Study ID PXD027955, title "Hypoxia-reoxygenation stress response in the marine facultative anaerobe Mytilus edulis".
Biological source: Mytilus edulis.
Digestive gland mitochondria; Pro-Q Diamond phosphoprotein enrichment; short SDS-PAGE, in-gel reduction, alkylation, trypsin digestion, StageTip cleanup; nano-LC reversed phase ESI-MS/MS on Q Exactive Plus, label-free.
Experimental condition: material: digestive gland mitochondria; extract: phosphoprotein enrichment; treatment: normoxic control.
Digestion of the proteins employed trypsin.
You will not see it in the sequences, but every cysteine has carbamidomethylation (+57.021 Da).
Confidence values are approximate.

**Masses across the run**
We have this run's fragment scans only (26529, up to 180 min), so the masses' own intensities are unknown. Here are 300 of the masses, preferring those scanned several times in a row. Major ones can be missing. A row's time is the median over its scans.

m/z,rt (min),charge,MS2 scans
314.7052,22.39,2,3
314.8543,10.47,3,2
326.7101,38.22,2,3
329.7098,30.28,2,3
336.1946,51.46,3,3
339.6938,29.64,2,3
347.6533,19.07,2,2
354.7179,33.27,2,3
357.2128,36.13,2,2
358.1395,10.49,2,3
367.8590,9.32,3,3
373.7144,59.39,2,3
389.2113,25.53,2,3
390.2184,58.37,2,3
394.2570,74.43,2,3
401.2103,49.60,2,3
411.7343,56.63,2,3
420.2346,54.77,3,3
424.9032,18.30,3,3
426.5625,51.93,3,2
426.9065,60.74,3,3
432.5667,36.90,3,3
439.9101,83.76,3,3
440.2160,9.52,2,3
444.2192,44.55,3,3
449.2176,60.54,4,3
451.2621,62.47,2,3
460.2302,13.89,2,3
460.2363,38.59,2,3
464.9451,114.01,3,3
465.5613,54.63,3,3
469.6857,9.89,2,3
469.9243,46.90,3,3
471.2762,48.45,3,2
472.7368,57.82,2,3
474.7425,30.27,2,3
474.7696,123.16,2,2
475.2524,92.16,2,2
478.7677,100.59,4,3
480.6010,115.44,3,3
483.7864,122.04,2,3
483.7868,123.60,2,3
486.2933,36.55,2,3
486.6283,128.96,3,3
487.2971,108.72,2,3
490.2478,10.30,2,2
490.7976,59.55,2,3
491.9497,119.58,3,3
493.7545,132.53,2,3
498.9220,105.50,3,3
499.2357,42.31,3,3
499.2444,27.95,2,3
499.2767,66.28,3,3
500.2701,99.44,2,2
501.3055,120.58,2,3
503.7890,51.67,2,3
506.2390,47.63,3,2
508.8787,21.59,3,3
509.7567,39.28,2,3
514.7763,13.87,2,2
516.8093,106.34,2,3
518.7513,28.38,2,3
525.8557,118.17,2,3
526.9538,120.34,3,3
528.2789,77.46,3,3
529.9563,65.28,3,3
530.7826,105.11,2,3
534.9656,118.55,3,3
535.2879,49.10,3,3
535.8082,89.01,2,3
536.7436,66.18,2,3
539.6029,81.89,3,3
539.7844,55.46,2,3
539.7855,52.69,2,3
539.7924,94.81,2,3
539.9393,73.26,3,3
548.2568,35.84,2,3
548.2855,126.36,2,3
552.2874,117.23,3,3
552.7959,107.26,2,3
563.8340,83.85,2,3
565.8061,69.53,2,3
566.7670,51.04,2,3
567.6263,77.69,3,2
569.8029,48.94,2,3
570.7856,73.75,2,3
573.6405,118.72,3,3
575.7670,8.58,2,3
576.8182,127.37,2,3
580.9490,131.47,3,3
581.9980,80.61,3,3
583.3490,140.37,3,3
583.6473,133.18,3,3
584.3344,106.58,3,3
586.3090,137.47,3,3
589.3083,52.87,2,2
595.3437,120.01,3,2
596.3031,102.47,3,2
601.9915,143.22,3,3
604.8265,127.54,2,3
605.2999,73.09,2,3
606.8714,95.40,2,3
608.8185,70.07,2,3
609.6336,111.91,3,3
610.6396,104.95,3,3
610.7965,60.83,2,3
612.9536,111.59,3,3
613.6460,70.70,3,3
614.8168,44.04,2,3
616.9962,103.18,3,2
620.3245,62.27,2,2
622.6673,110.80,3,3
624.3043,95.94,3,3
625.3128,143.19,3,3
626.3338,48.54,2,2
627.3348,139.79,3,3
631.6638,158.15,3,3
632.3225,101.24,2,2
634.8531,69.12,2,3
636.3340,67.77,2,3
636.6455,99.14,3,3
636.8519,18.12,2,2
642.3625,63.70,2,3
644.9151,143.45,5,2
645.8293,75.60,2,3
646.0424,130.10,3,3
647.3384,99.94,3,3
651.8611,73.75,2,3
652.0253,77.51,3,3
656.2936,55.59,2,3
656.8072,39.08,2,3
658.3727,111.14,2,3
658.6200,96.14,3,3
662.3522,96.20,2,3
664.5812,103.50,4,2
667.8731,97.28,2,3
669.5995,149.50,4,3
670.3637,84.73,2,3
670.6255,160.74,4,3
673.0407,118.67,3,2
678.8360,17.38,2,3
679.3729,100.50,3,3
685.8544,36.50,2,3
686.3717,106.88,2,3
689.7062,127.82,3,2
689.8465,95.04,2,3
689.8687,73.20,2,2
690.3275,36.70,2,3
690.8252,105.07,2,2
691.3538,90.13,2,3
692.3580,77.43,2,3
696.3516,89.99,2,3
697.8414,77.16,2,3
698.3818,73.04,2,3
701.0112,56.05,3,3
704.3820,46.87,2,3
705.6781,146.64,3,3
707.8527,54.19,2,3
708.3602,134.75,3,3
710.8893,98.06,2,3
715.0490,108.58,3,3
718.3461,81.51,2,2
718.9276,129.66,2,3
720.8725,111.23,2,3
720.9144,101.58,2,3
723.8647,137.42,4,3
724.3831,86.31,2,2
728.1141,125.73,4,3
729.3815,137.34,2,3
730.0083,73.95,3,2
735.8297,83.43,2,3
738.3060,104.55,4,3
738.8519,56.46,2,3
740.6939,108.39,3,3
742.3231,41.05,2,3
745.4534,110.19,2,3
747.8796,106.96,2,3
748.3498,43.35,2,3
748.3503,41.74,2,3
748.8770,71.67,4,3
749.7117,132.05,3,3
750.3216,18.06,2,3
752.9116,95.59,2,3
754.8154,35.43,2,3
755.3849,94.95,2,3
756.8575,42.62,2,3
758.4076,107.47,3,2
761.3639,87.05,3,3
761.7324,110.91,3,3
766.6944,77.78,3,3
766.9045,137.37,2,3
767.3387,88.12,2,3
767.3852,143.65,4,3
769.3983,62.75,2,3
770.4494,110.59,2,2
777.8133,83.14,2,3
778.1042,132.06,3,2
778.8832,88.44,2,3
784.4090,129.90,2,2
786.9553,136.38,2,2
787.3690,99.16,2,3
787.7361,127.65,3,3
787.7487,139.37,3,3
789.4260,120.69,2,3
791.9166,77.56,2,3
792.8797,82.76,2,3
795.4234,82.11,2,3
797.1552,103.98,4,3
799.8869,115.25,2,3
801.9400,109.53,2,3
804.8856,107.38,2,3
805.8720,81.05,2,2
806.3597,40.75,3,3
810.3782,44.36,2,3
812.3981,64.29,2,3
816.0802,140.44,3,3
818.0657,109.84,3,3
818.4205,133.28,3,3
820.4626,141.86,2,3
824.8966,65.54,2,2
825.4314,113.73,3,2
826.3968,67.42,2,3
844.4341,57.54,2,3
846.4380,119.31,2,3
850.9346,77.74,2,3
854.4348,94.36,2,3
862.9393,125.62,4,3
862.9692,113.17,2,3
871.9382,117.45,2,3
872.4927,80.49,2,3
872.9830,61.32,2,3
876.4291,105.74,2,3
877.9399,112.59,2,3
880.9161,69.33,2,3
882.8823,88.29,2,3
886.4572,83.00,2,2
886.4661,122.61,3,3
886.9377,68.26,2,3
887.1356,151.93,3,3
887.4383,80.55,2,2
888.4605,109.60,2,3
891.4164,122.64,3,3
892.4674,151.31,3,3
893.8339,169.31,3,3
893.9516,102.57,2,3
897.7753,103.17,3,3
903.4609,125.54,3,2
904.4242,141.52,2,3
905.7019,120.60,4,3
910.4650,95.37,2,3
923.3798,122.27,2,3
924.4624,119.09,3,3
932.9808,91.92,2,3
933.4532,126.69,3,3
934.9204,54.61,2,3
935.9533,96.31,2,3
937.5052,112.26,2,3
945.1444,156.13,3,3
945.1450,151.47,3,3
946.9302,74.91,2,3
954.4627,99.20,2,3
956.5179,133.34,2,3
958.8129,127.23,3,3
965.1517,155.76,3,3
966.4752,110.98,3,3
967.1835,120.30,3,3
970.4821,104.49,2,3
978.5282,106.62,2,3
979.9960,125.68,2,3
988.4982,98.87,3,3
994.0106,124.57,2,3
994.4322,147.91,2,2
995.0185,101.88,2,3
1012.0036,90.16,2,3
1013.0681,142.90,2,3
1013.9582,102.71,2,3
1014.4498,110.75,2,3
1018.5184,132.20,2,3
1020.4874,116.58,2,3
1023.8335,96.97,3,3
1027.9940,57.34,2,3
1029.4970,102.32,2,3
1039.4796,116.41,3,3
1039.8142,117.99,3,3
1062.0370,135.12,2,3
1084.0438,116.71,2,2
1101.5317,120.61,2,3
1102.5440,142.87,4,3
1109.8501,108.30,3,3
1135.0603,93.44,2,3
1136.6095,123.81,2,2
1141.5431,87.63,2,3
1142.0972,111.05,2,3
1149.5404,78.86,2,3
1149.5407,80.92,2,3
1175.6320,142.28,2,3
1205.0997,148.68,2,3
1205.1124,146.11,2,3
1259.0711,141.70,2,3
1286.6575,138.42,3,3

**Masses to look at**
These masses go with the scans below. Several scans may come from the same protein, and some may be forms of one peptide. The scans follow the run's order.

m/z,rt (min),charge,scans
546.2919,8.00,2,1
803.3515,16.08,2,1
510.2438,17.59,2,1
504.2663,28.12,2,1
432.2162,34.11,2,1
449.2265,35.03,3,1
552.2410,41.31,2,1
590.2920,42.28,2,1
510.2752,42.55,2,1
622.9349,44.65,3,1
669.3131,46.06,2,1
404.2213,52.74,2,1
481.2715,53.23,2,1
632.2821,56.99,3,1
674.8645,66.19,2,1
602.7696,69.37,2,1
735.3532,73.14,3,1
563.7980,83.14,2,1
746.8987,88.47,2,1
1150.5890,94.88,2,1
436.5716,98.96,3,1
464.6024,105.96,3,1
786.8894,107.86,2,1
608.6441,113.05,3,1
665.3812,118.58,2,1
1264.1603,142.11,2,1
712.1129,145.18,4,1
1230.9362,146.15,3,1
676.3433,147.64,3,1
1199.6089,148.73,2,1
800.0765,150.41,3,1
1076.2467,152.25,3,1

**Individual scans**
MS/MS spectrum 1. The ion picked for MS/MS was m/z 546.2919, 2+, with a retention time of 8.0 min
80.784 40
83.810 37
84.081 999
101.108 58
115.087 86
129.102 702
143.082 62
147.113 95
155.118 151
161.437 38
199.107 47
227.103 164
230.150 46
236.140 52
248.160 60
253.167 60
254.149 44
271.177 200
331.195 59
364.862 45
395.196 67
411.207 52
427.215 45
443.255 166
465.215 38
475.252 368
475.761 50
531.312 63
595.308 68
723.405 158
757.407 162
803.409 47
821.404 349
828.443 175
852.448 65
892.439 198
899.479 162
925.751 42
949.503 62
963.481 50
Peak identities: 84.081 = imm. K-NH3 | 101.108 = a1 | 129.102 = y1-H2O | 147.113 = y1 | 230.150 = y2-H2O | 248.160 = y2 | 253.167 = b3-H2O | 254.149 = b3-NH3 | 271.177 = b3 | 331.195 = y3-CH4SO | 395.196 = y3 | 411.207 = y7++ | 531.312 = y5-CH4SO | 595.308 = y5 | 757.407 = y7-CH4SO | 803.409 = y7-H2O | 821.404 = y7 | 828.443 = y8-CH4SO | 892.439 = y8 | 899.479 = y9-CH4SO | 963.481 = y9
Proposed sequence: KAAPETVM(+15.99)TK
P(correct): 0.99
Could also be: none

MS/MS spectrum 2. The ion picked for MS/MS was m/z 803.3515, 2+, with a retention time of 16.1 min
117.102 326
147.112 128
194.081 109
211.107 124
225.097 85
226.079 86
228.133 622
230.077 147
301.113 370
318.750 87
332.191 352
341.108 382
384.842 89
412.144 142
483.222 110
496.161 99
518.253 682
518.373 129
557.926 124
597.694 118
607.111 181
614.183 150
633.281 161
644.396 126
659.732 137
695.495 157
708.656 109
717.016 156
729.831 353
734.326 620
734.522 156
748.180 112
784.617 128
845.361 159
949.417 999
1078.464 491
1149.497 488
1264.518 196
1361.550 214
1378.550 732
Peak identities: 147.112 = y1 | 211.107 = b2-NH3 | 228.133 = b2 | 230.077 = internal-ND | 301.113 = internal-NDA | 332.191 = y3 | 518.253 = y5 | 633.281 = y6 | 734.326 = y7 | 845.361 = y8-NH3 | 949.417 = y9 | 1078.464 = y10 | 1149.497 = y11 | 1264.518 = y12 | 1361.550 = y13-NH3 | 1378.550 = y13
Proposed sequence: VQNDAESQTDGENAK
P(correct): 0.99
Could also be: none

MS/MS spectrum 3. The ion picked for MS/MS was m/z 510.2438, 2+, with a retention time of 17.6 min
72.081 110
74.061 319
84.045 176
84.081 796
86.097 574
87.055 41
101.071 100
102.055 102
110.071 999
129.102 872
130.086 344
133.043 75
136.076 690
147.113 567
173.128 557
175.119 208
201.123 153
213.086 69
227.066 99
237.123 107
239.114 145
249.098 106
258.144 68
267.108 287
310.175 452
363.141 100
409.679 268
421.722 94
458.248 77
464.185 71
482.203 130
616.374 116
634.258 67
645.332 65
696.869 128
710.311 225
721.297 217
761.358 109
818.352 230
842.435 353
Peak identities: 74.061 = imm. T | 84.045 = imm. E-H2O | 84.081 = imm. K-NH3 | 86.097 = imm. L/I | 87.055 = imm. N | 102.055 = imm. E | 110.071 = imm. H | 129.102 = y1-H2O | 130.086 = y1-NH3 | 136.076 = imm. Y | 147.113 = y1 | 239.114 = a2 | 249.098 = b2-H2O | 267.108 = b2 | 310.175 = y2 | 363.141 = b3-H2O | 464.185 = b4-H2O | 482.203 = b4 | 710.311 = b6
Proposed sequence: HENTIDYK
P(correct): 0.99
Could also be: none

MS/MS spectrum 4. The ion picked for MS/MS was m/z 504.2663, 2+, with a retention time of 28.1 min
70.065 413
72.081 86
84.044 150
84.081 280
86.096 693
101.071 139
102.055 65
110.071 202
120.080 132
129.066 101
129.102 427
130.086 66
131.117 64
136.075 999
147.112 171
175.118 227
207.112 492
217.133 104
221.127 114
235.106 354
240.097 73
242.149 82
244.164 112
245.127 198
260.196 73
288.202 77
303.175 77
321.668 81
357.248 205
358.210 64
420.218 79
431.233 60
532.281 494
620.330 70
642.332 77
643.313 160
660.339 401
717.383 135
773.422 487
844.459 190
Peak identities: 84.044 = imm. Q-NH3 | 86.096 = imm. L/I | 101.071 = imm. Q | 136.075 = imm. Y | 175.118 = y1 | 207.112 = a2 | 235.106 = b2 | 242.149 = internal-LQ | 303.175 = y2 | 321.668 = y5-H2O++ | 431.233 = y3 | 532.281 = y4 | 642.332 = y5-H2O | 643.313 = y5-NH3 | 660.339 = y5 | 773.422 = y6 | 844.459 = y7
Proposed sequence: YALQTQQR
P(correct): 0.99
Could also be: none

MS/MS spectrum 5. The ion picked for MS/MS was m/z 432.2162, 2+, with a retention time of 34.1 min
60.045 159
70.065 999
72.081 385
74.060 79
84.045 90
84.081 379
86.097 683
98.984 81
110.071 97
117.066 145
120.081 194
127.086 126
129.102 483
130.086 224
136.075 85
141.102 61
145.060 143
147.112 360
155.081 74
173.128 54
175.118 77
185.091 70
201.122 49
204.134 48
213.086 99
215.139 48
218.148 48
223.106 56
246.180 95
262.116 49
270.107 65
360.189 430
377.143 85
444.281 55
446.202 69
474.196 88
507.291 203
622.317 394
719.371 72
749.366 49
Peak identities: 60.045 = a1 | 70.065 = imm. P | 72.081 = imm. V | 84.081 = imm. K-NH3 | 117.066 = a2 | 120.081 = imm. F | 127.086 = internal-GP-CO | 129.102 = y1-H2O | 130.086 = y1-NH3 | 145.060 = b2 | 147.112 = y1 | 155.081 = internal-GP | 185.091 = internal-PD-CO | 213.086 = internal-PD | 246.180 = y2 | 262.116 = internal-GGF | 270.107 = internal-GPD | 360.189 = y7++ | 377.143 = internal-DGGF | 474.196 = internal-PDGGF | 507.291 = y5 | 622.317 = y6 | 719.371 = y7
Proposed sequence: SGPDGGFVK
P(correct): 0.99
Could also be: none

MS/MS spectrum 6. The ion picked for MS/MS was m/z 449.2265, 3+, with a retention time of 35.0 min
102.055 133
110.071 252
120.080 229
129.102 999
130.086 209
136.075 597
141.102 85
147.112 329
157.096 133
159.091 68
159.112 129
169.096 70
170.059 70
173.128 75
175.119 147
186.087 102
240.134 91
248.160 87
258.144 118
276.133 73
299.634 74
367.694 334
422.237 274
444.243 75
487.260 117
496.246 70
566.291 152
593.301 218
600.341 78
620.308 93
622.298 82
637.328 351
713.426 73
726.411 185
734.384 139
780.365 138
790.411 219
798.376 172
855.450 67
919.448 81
Peak identities: none made
Proposed sequence: unassigned

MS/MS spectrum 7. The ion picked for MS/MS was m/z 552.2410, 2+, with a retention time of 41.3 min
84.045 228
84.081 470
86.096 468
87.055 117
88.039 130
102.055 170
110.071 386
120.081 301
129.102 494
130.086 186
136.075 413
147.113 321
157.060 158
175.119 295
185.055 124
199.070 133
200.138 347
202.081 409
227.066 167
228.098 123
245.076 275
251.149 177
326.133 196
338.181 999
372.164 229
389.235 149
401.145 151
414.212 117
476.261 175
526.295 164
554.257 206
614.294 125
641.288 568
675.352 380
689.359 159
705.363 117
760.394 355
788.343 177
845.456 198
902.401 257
Peak identities: 87.055 = imm. N | 88.039 = imm. D | 120.081 = imm. F | 136.075 = imm. Y | 175.119 = y1 | 185.055 = b2-NH3 | 202.081 = b2 | 338.181 = y2 | 554.257 = y4 | 641.288 = y5 | 902.401 = y7
Proposed sequence: SNNFSTDYR
P(correct): 0.99
Could also be: none

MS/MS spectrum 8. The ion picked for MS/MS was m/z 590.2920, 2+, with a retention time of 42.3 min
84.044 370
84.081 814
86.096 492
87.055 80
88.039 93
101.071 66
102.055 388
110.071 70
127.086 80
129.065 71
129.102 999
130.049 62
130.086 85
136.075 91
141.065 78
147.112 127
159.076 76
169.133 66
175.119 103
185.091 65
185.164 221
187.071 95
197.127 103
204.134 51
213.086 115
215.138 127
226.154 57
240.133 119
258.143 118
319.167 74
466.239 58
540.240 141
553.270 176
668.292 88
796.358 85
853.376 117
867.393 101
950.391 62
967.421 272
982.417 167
Peak identities: 84.044 = imm. Q-NH3 | 86.096 = imm. L/I | 87.055 = imm. N | 88.039 = imm. D | 101.071 = imm. Q | 175.119 = y1 | 185.164 = a2 | 319.167 = y3 | 466.239 = y4 | 553.270 = y5 | 668.292 = y6 | 796.358 = y7 | 853.376 = y8 | 950.391 = y9-NH3 | 967.421 = y9
Proposed sequence: LVNGQDSFSGR
P(correct): 0.99
Could also be: none

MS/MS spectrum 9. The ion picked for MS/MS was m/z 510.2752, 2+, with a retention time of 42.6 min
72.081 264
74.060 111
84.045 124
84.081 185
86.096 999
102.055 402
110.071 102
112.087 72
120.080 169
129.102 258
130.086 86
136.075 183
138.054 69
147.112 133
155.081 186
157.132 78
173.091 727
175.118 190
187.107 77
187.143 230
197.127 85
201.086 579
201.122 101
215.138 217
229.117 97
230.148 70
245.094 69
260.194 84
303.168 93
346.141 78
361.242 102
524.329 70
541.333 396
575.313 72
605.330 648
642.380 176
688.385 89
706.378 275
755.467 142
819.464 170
Peak identities: 74.060 = imm. T | 84.045 = imm. E-H2O | 84.081 = imm. K-NH3 | 86.096 = imm. L/I | 102.055 = imm. E | 129.102 = y1-H2O | 130.086 = y1-NH3 | 147.112 = y1 | 173.091 = a2 | 187.143 = internal-IT-CO | 197.127 = internal-IT-H2O | 201.086 = b2 | 215.138 = internal-IT | 245.094 = internal-PM(+15.99) | 260.194 = y2 | 303.168 = y5++ | 346.141 = internal-TPM(+15.99) | 361.242 = y3 | 541.333 = y5-CH4SO | 605.330 = y5 | 642.380 = y6-CH4SO | 706.378 = y6 | 755.467 = y7-CH4SO | 819.464 = y7
Proposed sequence: AEITPM(+15.99)TLK
P(correct): 0.99
Could also be: none

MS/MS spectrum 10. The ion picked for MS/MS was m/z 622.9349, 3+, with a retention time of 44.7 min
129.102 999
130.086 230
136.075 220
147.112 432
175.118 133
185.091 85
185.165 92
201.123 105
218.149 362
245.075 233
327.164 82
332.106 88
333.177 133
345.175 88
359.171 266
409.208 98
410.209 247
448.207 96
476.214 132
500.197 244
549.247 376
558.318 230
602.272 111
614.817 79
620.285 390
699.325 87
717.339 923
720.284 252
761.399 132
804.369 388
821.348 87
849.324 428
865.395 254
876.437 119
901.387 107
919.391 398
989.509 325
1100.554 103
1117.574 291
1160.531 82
Peak identities: 129.102 = y1-H2O | 130.086 = y1-NH3 | 147.112 = y1 | 185.091 = internal-SP | 201.123 = y2-NH3 | 218.149 = y2 | 245.075 = internal-ED | 327.164 = b3-H2O | 332.106 = internal-TDD | 333.177 = y3 | 345.175 = b3 | 359.171 = y7++ | 476.214 = b4 | 500.197 = internal-PATDD | 549.247 = y5 | 602.272 = y6-H2O | 620.285 = y6 | 699.325 = y7-H2O | 717.339 = y7 | 720.284 = b6 | 804.369 = y8 | 849.324 = b7 | 901.387 = y9-H2O | 919.391 = y9
Proposed sequence: SKEMEDEVDSPATDDAK
P(correct): 0.99
Could also be: none

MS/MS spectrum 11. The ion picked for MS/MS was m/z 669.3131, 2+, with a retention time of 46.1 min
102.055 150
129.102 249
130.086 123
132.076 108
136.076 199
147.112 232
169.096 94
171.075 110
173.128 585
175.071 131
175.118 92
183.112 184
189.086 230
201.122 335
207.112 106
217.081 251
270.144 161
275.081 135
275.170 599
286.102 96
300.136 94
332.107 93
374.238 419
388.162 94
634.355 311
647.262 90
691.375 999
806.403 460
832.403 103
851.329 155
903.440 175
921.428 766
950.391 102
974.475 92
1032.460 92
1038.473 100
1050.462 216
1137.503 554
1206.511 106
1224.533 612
Peak identities: 102.055 = imm. E | 129.102 = y1-H2O | 130.086 = y1-NH3 | 136.076 = imm. Y | 147.112 = y1 | 173.128 = a2 | 175.071 = internal-SS | 183.112 = b2-H2O | 189.086 = internal-SE-CO | 201.122 = b2 | 217.081 = internal-SE | 270.144 = b3-H2O | 275.170 = y3 | 332.107 = internal-SED | 374.238 = y4 | 634.355 = y6 | 691.375 = y7 | 806.403 = y8 | 921.428 = y9 | 1032.460 = y10-H2O | 1050.462 = y10 | 1137.503 = y11 | 1224.533 = y12
Proposed sequence: ISSEDDGPYVGAK
P(correct): 0.99
Could also be: none

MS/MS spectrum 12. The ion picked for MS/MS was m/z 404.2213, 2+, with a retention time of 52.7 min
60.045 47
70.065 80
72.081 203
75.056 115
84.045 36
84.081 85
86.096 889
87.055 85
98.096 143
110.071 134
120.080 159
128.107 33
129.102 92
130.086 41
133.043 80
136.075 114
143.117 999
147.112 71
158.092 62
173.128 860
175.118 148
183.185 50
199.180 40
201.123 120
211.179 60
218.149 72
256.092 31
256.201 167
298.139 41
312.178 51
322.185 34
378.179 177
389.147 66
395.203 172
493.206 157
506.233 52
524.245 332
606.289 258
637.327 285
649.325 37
Peak identities: 60.045 = imm. S | 86.096 = imm. L/I | 120.080 = imm. F | 143.117 = a2 | 158.092 = y1-NH3 | 173.128 = internal-LS-CO | 175.118 = y1 | 201.123 = internal-LS | 256.201 = a3 | 322.185 = y2 | 506.233 = y4-H2O | 524.245 = y4 | 637.327 = y5
Proposed sequence: GILSDFR
P(correct): 0.95
Could also be: none

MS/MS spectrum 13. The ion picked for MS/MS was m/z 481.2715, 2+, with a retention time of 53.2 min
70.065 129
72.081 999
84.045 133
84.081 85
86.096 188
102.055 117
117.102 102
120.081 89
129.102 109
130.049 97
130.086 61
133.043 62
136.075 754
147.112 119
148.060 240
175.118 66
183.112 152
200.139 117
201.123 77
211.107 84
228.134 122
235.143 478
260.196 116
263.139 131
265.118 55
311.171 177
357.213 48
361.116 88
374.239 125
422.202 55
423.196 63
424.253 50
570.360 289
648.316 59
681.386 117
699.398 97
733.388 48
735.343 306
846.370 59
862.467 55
Peak identities: 70.065 = imm. P | 72.081 = imm. V | 84.045 = imm. E-H2O | 84.081 = imm. K-NH3 | 86.096 = imm. L/I | 102.055 = imm. E | 129.102 = y1-H2O | 130.086 = y1-NH3 | 136.075 = imm. Y | 147.112 = y1 | 200.139 = internal-NL-CO | 228.134 = internal-NL | 235.143 = a2 | 260.196 = y2 | 263.139 = b2 | 311.171 = internal-PVN | 357.213 = y3-NH3 | 374.239 = y3 | 424.253 = internal-PVNL | 570.360 = y5 | 681.386 = y6-H2O | 699.398 = y6 | 862.467 = y7
Proposed sequence: VYEPVNLK
P(correct): 0.99
Could also be: none

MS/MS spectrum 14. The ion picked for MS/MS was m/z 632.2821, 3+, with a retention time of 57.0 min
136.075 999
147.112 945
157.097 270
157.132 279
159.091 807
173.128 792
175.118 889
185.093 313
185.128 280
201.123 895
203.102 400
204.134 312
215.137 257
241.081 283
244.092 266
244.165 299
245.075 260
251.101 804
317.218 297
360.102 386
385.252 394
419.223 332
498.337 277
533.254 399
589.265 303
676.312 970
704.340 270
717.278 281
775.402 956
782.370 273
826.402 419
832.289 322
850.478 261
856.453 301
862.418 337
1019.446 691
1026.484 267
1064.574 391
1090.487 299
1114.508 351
Peak identities: 147.112 = y1 | 159.091 = imm. W | 173.128 = a2 | 201.123 = b2 | 533.254 = y5-CH4SO | 589.265 = y11++ | 717.278 = y6-NH3 | 826.402 = y8-CH4SO | 1019.446 = y9 | 1026.484 = y10-CH4SO | 1090.487 = y10
Proposed sequence: ISTNDWSAEGVHSSEM(+15.99)K at M+1
P(correct): 0.75
Could also be: anything else, probability 0.25

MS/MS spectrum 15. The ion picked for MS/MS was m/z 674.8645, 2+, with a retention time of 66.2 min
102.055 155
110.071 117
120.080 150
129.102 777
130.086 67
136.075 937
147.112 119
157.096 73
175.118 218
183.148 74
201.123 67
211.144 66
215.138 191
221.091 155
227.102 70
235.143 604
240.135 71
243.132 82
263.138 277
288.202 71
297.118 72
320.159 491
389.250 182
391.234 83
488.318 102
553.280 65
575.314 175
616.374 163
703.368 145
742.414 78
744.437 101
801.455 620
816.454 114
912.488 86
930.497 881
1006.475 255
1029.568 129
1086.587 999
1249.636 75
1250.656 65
Peak identities: 102.055 = imm. E | 129.102 = internal-GV-CO | 136.075 = imm. Y | 157.096 = internal-GV | 175.118 = y1 | 201.123 = internal-VT | 215.138 = internal-TL | 221.091 = internal-YG | 235.143 = a2 | 263.138 = b2 | 288.202 = y2 | 320.159 = b3 | 389.250 = y3 | 488.318 = y4 | 616.374 = y5 | 744.437 = y6 | 801.455 = y7 | 912.488 = y8-H2O | 930.497 = y8 | 1029.568 = y9 | 1086.587 = y10
Proposed sequence: VYGVEGQQVTLR
P(correct): 0.99
Could also be: none

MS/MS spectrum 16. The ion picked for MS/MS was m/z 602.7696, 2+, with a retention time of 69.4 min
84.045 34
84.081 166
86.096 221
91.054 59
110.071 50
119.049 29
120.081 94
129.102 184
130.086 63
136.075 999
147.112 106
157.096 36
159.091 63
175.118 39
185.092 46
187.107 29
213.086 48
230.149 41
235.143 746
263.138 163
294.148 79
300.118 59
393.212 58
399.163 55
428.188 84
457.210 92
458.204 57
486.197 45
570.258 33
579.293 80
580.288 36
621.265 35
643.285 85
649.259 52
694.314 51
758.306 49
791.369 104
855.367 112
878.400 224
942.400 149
Peak identities: 84.081 = imm. K-NH3 | 129.102 = y1-H2O | 130.086 = y1-NH3 | 136.075 = imm. Y | 147.112 = y1 | 157.096 = internal-SP-CO | 159.091 = imm. W | 185.092 = internal-SP | 187.107 = internal-VS | 213.086 = internal-PD | 230.149 = y2-CH4SO | 235.143 = a2 | 263.138 = b2 | 294.148 = y2 | 300.118 = internal-SPD | 393.212 = y3-CH4SO | 399.163 = internal-PDW | 428.188 = y6++ | 457.210 = y3 | 486.197 = internal-SPDW | 579.293 = y4-CH4SO | 643.285 = y4 | 694.314 = y5-CH4SO | 791.369 = y6-CH4SO | 855.367 = y6 | 878.400 = y7-CH4SO | 942.400 = y7
Proposed sequence: YVSPDWYM(+15.99)K
P(correct): 0.99
Could also be: none

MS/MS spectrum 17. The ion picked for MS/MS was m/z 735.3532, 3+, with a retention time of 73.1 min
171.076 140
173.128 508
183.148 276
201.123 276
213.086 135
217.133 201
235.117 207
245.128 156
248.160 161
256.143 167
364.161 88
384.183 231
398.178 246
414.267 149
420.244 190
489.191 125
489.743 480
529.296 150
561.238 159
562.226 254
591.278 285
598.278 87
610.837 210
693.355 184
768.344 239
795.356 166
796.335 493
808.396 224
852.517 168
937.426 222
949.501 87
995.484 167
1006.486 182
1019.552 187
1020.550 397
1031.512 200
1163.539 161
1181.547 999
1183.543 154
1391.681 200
Peak identities: 217.133 = internal-PF-CO | 235.117 = internal-HP | 245.128 = internal-PF | 248.160 = y2 | 364.161 = internal-PEH | 398.178 = b7-H2O++ | 420.244 = y4 | 561.238 = b5-H2O | 562.226 = b5-NH3 | 591.278 = y10++ | 693.355 = y6 | 795.356 = b7-H2O | 796.335 = b7-NH3 | 937.426 = y8 | 1163.539 = y10-H2O | 1181.547 = y10 | 1391.681 = y12
Proposed sequence: QSPEHPHPIPFEDCLTATK
P(correct): 0.90
Could also be: none

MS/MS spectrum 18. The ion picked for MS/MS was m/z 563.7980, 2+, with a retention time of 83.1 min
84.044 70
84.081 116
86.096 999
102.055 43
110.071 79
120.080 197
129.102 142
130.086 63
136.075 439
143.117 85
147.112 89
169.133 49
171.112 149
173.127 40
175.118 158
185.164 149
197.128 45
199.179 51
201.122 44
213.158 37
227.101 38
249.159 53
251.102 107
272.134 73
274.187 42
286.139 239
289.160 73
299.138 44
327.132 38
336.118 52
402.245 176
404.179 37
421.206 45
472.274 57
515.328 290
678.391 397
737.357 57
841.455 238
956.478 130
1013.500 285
Peak identities: 86.096 = imm. L/I | 136.075 = imm. Y | 143.117 = a2 | 171.112 = b2 | 175.118 = y1 | 272.134 = y2-NH3 | 286.139 = b3 | 289.160 = y2 | 299.138 = internal-YY-CO | 327.132 = internal-YY | 336.118 = internal-GDY | 402.245 = y3 | 515.328 = y4 | 678.391 = y5 | 841.455 = y6 | 956.478 = y7 | 1013.500 = y8
Proposed sequence: LGDYYILNR
P(correct): 0.99
Could also be: none

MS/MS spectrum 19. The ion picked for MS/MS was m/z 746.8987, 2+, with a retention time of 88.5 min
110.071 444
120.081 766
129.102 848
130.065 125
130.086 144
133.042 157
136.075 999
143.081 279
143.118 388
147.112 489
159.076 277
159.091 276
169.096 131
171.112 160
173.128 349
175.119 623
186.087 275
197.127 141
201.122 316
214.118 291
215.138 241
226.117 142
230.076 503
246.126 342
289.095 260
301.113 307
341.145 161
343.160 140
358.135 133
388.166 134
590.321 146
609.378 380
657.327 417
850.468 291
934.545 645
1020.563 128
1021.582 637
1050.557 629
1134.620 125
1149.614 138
Peak identities: 110.071 = imm. H | 175.119 = y1 | 230.076 = b2 | 301.113 = b3 | 358.135 = b4 | 609.378 = y5 | 934.545 = y8 | 1021.582 = y9
Proposed sequence: DNAGLSPLDHALIR at M+1
P(correct): 0.90
Could also be: none

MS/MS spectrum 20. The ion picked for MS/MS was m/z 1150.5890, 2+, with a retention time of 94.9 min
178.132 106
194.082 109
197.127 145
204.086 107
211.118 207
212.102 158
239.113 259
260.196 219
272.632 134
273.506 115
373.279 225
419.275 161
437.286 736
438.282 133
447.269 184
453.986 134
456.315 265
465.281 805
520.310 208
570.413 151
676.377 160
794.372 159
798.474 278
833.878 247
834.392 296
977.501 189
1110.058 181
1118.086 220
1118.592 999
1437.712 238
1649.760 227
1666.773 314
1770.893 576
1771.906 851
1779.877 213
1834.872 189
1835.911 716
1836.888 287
Peak identities: none made
Proposed sequence: unidentified
Some peaks fit a peptide that may have been co-isolated: IITHPNFNGNTLDNDIM(+15.99)LIK, charge 2, m/z 1150.09; its peaks: 260.196 = y2 | 373.279 = y3 | 465.281 = b4 | 676.377 = b6 | 977.501 = y8 | 1437.712 = b13 | 1666.773 = b15 | 1779.877 = b16

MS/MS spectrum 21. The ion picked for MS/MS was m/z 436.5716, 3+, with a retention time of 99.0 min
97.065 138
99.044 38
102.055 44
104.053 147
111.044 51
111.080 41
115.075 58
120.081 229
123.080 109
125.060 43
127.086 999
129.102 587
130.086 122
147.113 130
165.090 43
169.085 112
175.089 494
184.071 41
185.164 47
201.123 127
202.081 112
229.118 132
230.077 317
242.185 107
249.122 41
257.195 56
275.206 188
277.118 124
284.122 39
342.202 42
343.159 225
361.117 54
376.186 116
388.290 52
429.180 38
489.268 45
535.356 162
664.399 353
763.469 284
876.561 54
Peak identities: 102.055 = imm. E | 104.053 = imm. M | 120.081 = imm. F | 129.102 = y1-H2O | 130.086 = y1-NH3 | 147.113 = y1 | 175.089 = a2 | 257.195 = y2-H2O | 275.206 = y2 | 342.202 = internal-LVE | 343.159 = internal-NDL | 361.117 = internal-MND | 376.186 = internal-VEF | 388.290 = y3 | 489.268 = internal-LVEF | 535.356 = y4 | 664.399 = y5 | 763.469 = y6 | 876.561 = y7
Proposed sequence: AMNDLVEFLKK
P(correct): 0.99
Could also be: none

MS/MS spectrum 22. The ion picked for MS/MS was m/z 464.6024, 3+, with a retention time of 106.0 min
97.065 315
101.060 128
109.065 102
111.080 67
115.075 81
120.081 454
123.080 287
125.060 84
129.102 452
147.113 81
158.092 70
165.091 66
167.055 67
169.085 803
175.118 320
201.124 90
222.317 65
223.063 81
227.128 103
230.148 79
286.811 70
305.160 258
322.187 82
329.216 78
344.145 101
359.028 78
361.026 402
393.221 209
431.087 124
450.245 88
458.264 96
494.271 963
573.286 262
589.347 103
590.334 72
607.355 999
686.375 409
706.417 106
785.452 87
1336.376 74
Peak identities: none made
Proposed sequence: unknown

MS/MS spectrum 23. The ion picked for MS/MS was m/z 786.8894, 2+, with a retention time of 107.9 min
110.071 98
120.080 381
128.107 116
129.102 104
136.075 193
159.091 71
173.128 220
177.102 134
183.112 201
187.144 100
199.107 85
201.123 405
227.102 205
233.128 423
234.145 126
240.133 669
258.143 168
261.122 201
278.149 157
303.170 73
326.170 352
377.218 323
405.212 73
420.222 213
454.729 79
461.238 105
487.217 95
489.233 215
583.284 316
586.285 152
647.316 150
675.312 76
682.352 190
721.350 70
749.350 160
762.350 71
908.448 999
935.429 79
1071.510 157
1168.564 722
Peak identities: 120.080 = imm. F | 129.102 = y1-H2O | 136.075 = imm. Y | 159.091 = imm. W | 173.128 = a2 | 183.112 = b2-H2O | 199.107 = internal-PE-CO | 201.123 = b2 | 227.102 = internal-PE | 233.128 = internal-PY-CO | 234.145 = y2 | 240.133 = b3-H2O | 258.143 = b3 | 261.122 = internal-PY | 326.170 = internal-PEV | 377.218 = a4 | 405.212 = b4 | 420.222 = y3 | 454.729 = y7++ | 487.217 = internal-PYPE | 489.233 = internal-YPEV | 583.284 = y4 | 586.285 = internal-PYPEV | 647.316 = b6-H2O | 675.312 = internal-PEVYW | 682.352 = y5 | 749.350 = internal-PYPEVY | 908.448 = y7 | 1071.510 = y8 | 1168.564 = y9
Proposed sequence: VTGFPYPEVYWSK
P(correct): 0.99
Could also be: none

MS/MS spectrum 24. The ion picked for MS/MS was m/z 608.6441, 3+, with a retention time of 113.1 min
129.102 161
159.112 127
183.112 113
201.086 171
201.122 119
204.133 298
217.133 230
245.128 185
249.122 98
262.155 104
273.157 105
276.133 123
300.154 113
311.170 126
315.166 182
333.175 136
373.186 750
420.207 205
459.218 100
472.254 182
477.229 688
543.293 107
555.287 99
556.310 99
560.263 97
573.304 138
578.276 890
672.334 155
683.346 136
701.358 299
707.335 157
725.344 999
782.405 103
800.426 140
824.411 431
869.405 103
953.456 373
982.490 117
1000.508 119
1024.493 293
Peak identities: 129.102 = y1-H2O | 183.112 = b2-H2O | 201.086 = internal-AE | 201.122 = b2 | 204.133 = y2 | 217.133 = internal-PF-CO | 245.128 = internal-PF | 249.122 = internal-FT | 276.133 = internal-FQ | 300.154 = internal-VAE | 311.170 = b3-H2O | 315.166 = y3-H2O | 333.175 = y3 | 373.186 = internal-QPF | 420.207 = y4 | 459.218 = y5-H2O | 472.254 = internal-PFQV | 477.229 = y5 | 543.293 = internal-PFQVA | 555.287 = b5-H2O | 560.263 = y6-H2O | 573.304 = b5 | 578.276 = y6 | 672.334 = internal-PFQVAE | 683.346 = b6-H2O | 701.358 = b6 | 707.335 = y7-H2O | 725.344 = y7 | 800.426 = b7 | 824.411 = y8 | 953.456 = y9 | 982.490 = b9-H2O | 1000.508 = b9 | 1024.493 = y10
Proposed sequence: LSQPFQVAEVFTGSEGK
P(correct): 0.99
Could also be: none

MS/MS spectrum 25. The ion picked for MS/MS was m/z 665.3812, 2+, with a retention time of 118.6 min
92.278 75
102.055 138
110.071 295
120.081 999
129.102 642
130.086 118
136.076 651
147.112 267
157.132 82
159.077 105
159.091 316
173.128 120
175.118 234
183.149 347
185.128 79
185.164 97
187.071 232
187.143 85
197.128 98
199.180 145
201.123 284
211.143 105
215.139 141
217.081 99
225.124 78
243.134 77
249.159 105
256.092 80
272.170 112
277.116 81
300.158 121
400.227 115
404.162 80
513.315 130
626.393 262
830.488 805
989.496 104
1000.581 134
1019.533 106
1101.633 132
Peak identities: 120.081 = imm. F | 175.118 = y1 | 201.123 = a2 | 272.170 = y2 | 400.227 = y3 | 513.315 = y4 | 626.393 = y5 | 830.488 = y7 | 1000.581 = y9 | 1101.633 = y10
Proposed sequence: IDTGLGFLIQPR
P(correct): 0.99
Could also be: none

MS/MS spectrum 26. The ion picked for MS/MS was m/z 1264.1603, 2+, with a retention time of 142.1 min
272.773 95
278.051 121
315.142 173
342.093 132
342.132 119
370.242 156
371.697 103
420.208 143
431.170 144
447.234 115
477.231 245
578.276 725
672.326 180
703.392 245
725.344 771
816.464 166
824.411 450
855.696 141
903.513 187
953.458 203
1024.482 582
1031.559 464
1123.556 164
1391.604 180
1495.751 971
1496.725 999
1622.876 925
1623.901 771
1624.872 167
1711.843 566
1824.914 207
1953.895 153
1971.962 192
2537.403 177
Peak identities: 315.142 = internal-QW | 370.242 = b3 | 420.208 = y4 | 447.234 = internal-WFL | 477.231 = y5 | 578.276 = y6 | 703.392 = b5 | 725.344 = y7 | 816.464 = b6 | 824.411 = y8 | 903.513 = b7 | 953.458 = y9 | 1024.482 = y10 | 1031.559 = b8 | 1123.556 = y11 | 1495.751 = y14
Proposed sequence: KIQWFLSQPFQVAEVFTGSEGK at M+1
P(correct): 0.75
Could also be: KIQWFLSQPFQ(+0.98)VAEVFTGSEGK, probability 0.20

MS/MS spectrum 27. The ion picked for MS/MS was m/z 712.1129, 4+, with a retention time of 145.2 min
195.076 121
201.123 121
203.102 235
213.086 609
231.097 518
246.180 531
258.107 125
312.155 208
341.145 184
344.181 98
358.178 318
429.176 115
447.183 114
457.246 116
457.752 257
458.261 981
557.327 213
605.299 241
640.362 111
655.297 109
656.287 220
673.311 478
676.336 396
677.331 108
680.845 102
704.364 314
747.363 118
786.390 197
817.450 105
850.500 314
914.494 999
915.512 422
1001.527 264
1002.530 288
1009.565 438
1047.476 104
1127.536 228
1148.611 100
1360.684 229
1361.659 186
Peak identities: 201.123 = internal-LS | 203.102 = a2 | 213.086 = b2-H2O | 231.097 = b2 | 246.180 = y2 | 258.107 = internal-QE | 312.155 = internal-VPD | 344.181 = b3 | 358.178 = internal-PLM(+15.99) | 447.183 = internal-PDFS | 457.246 = internal-PLM(+15.99)V | 457.752 = y8++ | 458.261 = y4 | 557.327 = y5 | 640.362 = y6-CH4SO | 655.297 = b6-H2O | 656.287 = b6-NH3 | 673.311 = b6 | 680.845 = y12++ | 704.364 = y6 | 786.390 = b7 | 817.450 = y7 | 850.500 = y8-CH4SO | 914.494 = y8 | 1001.527 = y9 | 1002.530 = y9 iso1 | 1127.536 = b10-NH3 | 1148.611 = y10 | 1360.684 = y12
Proposed sequence: TELSNQIQETILNPDFSPLM(+15.99)VPDVK at M+1
P(correct): 0.80
Could also be: TELSNQIQETILN(+0.98)PDFSPLM(+15.99)VPDVK, probability 0.15; TELSNQIQ(+0.98)ETILNPDFSPLM(+15.99)VPDVK, probability 0.05

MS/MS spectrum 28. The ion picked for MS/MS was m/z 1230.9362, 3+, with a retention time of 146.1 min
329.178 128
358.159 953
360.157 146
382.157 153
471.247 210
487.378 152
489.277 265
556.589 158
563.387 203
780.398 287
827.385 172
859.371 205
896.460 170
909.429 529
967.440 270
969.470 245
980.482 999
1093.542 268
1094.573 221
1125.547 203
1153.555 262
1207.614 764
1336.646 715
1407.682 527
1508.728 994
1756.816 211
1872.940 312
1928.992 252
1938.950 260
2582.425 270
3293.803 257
Peak identities: 358.159 = b3 | 360.157 = internal-DLM | 471.247 = b4 | 489.277 = y4 | 780.398 = y6 | 909.429 = y7 | 980.482 = y8 | 1093.542 = y9 | 1207.614 = y10 | 1336.646 = y11 | 1407.682 = y12 | 1508.728 = y13 | 1872.940 = y17-CH4SO
Proposed sequence: LEDLMWAALTDSHTGLPM(+15.99)AITAENLAEQYNISR
P(correct): 0.60
Could also be: LEDLM(+15.99)WAALTDSHTGLPMAITAENLAEQYNISR, probability 0.25

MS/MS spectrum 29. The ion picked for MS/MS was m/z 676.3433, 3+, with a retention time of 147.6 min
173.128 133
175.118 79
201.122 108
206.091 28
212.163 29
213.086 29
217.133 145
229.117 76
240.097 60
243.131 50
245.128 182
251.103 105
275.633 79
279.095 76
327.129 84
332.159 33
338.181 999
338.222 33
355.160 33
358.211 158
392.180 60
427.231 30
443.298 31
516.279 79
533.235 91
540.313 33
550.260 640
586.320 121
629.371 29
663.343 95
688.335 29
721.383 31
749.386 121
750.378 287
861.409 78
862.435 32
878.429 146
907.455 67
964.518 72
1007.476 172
Peak identities: 173.128 = internal-SI-CO | 175.118 = y1 | 201.122 = internal-SI | 213.086 = internal-PD | 217.133 = internal-PF-CO | 229.117 = internal-ID | 243.131 = internal-IE | 245.128 = internal-PF | 251.103 = internal-DY-CO | 275.633 = y4++ | 279.095 = internal-DY | 332.159 = internal-SPF | 338.181 = y2 | 358.211 = internal-PFL | 392.180 = internal-IDY | 516.279 = b5 | 533.235 = y4-NH3 | 550.260 = y4 | 586.320 = internal-PFLID | 663.343 = y5 | 749.386 = internal-PFLIDY | 750.378 = y6 | 861.409 = y7-NH3 | 878.429 = y7 | 907.455 = b8 | 1007.476 = y8
Proposed sequence: ASPFLIDYIEQSIPDYR
P(correct): 0.99
Could also be: none

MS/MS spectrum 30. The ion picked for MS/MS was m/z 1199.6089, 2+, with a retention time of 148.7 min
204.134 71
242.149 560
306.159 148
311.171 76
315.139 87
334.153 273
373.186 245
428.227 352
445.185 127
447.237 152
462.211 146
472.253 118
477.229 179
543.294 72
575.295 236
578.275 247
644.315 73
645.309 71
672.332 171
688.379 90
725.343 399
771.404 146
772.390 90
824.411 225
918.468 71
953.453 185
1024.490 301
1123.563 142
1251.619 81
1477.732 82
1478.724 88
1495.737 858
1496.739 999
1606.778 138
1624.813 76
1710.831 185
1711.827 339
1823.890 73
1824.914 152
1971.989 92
Compared with scan 24, the neutral mass is about 574.29 Da heavier. Shared peaks include that scan's y2, y5, y6, y7, y8, y9 and y10.
Peak identities: 204.134 = y2 | 242.149 = b2 | 306.159 = internal-WF-CO | 334.153 = internal-WF | 373.186 = internal-QPF | 428.227 = b3 | 447.237 = internal-WFL | 462.211 = internal-QWF | 472.253 = internal-PFQV | 477.229 = y5 | 543.294 = internal-PFQVA | 575.295 = b4 | 578.275 = y6 | 672.332 = internal-PFQVAE | 688.379 = b5 | 725.343 = y7 | 824.411 = y8 | 953.453 = y9 | 1024.490 = y10 | 1123.563 = y11 | 1251.619 = y12 | 1477.732 = y14-H2O | 1478.724 = y14-H2O iso1 | 1495.737 = y14 | 1496.739 = y14 iso1 | 1606.778 = y15-NH3 | 1710.831 = y16 | 1711.827 = y16 iso1
Proposed sequence: IQWFLSQPFQVAEVFTGSEGK
P(correct): 0.99
Could also be: none

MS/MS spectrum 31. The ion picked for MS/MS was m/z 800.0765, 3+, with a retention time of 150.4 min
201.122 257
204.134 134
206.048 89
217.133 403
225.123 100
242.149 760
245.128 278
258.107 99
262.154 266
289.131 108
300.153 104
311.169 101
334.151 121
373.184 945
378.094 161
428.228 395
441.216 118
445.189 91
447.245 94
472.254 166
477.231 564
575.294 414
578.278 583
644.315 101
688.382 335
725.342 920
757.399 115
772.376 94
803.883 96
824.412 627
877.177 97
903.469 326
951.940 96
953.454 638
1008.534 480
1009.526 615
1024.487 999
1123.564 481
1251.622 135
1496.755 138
The same neutral mass as scan 30, in a different charge state, but 2 min later. The peaks in common include scan 30's y5, y6, y7, y8, y9, y10, y11 and y12.
Peak identities: 201.122 = internal-LS | 204.134 = y2 | 217.133 = internal-PF-CO | 225.123 = b2-NH3 | 242.149 = b2 | 245.128 = internal-PF | 300.153 = internal-VAE | 373.184 = internal-QPF | 428.228 = b3 | 472.254 = internal-PFQV | 477.231 = y5 | 575.294 = b4 | 578.278 = y6 | 688.382 = b5 | 725.342 = y7 | 757.399 = b6-H2O | 803.883 = y15-NH3++ | 824.412 = y8 | 903.469 = b7 | 953.454 = y9 | 1024.487 = y10 | 1123.564 = y11 | 1251.622 = y12
Proposed sequence: IQWFLSQPFQVAEVFTGSEGK
P(correct): 0.99
Could also be: none

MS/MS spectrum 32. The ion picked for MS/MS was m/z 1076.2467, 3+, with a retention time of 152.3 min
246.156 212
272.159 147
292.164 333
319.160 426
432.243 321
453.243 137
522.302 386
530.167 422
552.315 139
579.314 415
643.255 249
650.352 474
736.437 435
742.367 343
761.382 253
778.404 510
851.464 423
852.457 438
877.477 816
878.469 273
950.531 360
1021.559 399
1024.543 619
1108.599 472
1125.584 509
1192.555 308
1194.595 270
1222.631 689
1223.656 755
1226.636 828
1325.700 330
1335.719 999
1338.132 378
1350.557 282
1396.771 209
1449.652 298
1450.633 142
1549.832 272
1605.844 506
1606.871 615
Peak identities: 246.156 = y2 | 272.159 = b3 | 453.243 = internal-PAAVGG | 522.302 = y4 | 736.437 = y6 | 742.367 = b8 | 851.464 = y7 | 950.531 = y8 | 1021.559 = y9 | 1108.599 = y10 | 1194.595 = b13 | 1222.631 = y11 | 1335.719 = y12 | 1605.844 = y15
Proposed sequence: SALAEGNVNPAAVGGVVIGNVLNSAVDTIYIAR at M+2
P(correct): 0.85
Could also be: anything else, probability 0.15

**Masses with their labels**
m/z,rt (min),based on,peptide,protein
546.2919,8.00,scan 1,KAAPETVM(+15.99)TK,NADH-cytochrome b5 reductase (A0A8S3RX71)
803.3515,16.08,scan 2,VQNDAESQTDGENAK,Nitric oxide synthase 1 (A0A8S3VI22)
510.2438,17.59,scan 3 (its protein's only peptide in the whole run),HENTIDYK,non-specific serine/threonine protein kinase (A0A8S3TPM7) (rests on one peptide)
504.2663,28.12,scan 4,YALQTQQR,ACAA2 (A0A8S3QVF9)
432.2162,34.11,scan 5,SGPDGGFVK,receptor protein-tyrosine kinase (A0A8S3PYB7)
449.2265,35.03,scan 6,unassigned,-
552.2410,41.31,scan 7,SNNFSTDYR,receptor protein-tyrosine kinase (A0A8S3PYB7)
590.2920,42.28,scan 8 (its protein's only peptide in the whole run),LVNGQDSFSGR,DMBT1 (A0A8S3U250) (rests on one peptide)
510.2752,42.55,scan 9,AEITPM(+15.99)TLK,ACAA2 (A0A8S3QVF9)
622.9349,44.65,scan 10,SKEMEDEVDSPATDDAK,NPTN (A0A8S3UDJ7)
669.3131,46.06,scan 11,ISSEDDGPYVGAK,NPTN (A0A8S3UDJ7)
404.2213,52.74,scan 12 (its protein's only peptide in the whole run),GILSDFR,Uncharacterized protein (A0A8S3T4U6) (rests on one peptide)
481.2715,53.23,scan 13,VYEPVNLK,Alpha/beta hydrolase fold-3 domain-containing protein (A0A8S3QRD0)
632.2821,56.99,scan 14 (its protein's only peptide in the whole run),ISTNDWSAEGVHSSEM(+15.99)K at M+1 (uncertain),"Uncharacterized protein (A0A8S3QH95), if the peptide is right (rests on one peptide)"
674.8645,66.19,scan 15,VYGVEGQQVTLR,receptor protein-tyrosine kinase (A0A8S3PYB7)
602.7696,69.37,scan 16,YVSPDWYM(+15.99)K,Alpha/beta hydrolase fold-3 domain-containing protein (A0A8S3QRD0)
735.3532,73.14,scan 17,QSPEHPHPIPFEDCLTATK,Alpha/beta hydrolase fold-3 domain-containing protein (A0A8S3QRD0)
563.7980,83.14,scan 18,LGDYYILNR,receptor protein-tyrosine kinase (A0A8S3PYB7)
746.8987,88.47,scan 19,DNAGLSPLDHALIR at M+1,PARP (A0A8S3S6V7)
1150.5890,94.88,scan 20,unassigned,-
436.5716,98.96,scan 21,AMNDLVEFLKK,Alpha/beta hydrolase fold-3 domain-containing protein (A0A8S3QRD0)
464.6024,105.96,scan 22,unassigned,-
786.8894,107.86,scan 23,VTGFPYPEVYWSK,NPTN (A0A8S3UDJ7)
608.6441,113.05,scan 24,LSQPFQVAEVFTGSEGK,ATP synthase subunit beta (Q6PTH6)
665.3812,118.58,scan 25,IDTGLGFLIQPR,Nitric oxide synthase 1 (A0A8S3VI22)
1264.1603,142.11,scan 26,KIQWFLSQPFQVAEVFTGSEGK at M+1 (uncertain),ATP synthase subunit beta (Q6PTH6)
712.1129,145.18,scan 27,TELSNQIQETILNPDFSPLM(+15.99)VPDVK at M+1 (uncertain),Alpha/beta hydrolase fold-3 domain-containing protein (A0A8S3QRD0)
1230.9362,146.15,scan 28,LEDLMWAALTDSHTGLPM(+15.99)AITAENLAEQYNISR (site uncertain),ACAA2 (A0A8S3QVF9)
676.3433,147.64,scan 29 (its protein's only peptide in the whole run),ASPFLIDYIEQSIPDYR,Ribose-phosphate pyrophosphokinase N-terminal domain-containing protein (A0A8S3R6Y6) (rests on one peptide)
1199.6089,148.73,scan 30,IQWFLSQPFQVAEVFTGSEGK,ATP synthase subunit beta (Q6PTH6)
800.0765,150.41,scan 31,IQWFLSQPFQVAEVFTGSEGK,ATP synthase subunit beta (Q6PTH6)
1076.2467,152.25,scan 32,SALAEGNVNPAAVGGVVIGNVLNSAVDTIYIAR at M+2,ACAA2 (A0A8S3QVF9)

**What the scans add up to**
- Scans 2 and 25: 2 peptides of Nitric oxide synthase 1 (MEDL_64768, A0A8S3VI22). These scans cover residues 10-21 and 182-196 of its 1422 residues.
- Scans 4, 9, 28 and 32: 4 peptides of ACAA2 (MEDL_11755, A0A8S3QVF9). These scans cover residues 56-88, 161-193, 199-206 and 218-226 of its 413 residues.
- Scans 5, 7, 15 and 18: 4 peptides of receptor protein-tyrosine kinase (MEDL_3471, A0A8S3PYB7). These scans cover residues 70-81, 163-171, 952-960 and 969-977 of its 998 residues.
- Scans 10, 11 and 23: 3 peptides of NPTN (MEDL_52578, A0A8S3UDJ7). These scans cover residues 246-258, 269-281 and 348-364 of its 379 residues.
- Scans 13, 16, 17, 21 and 27: 5 peptides of Alpha/beta hydrolase fold-3 domain-containing protein (MEDL_12315, A0A8S3QRD0). These scans cover residues 138-145, 190-208, 319-327, 347-371 and 434-444 of its 446 residues.
- Scans 24, 26, 30 and 31: 3 peptides of ATP synthase subunit beta (Q6PTH6). These scans cover residues 382-403 of its 427 residues.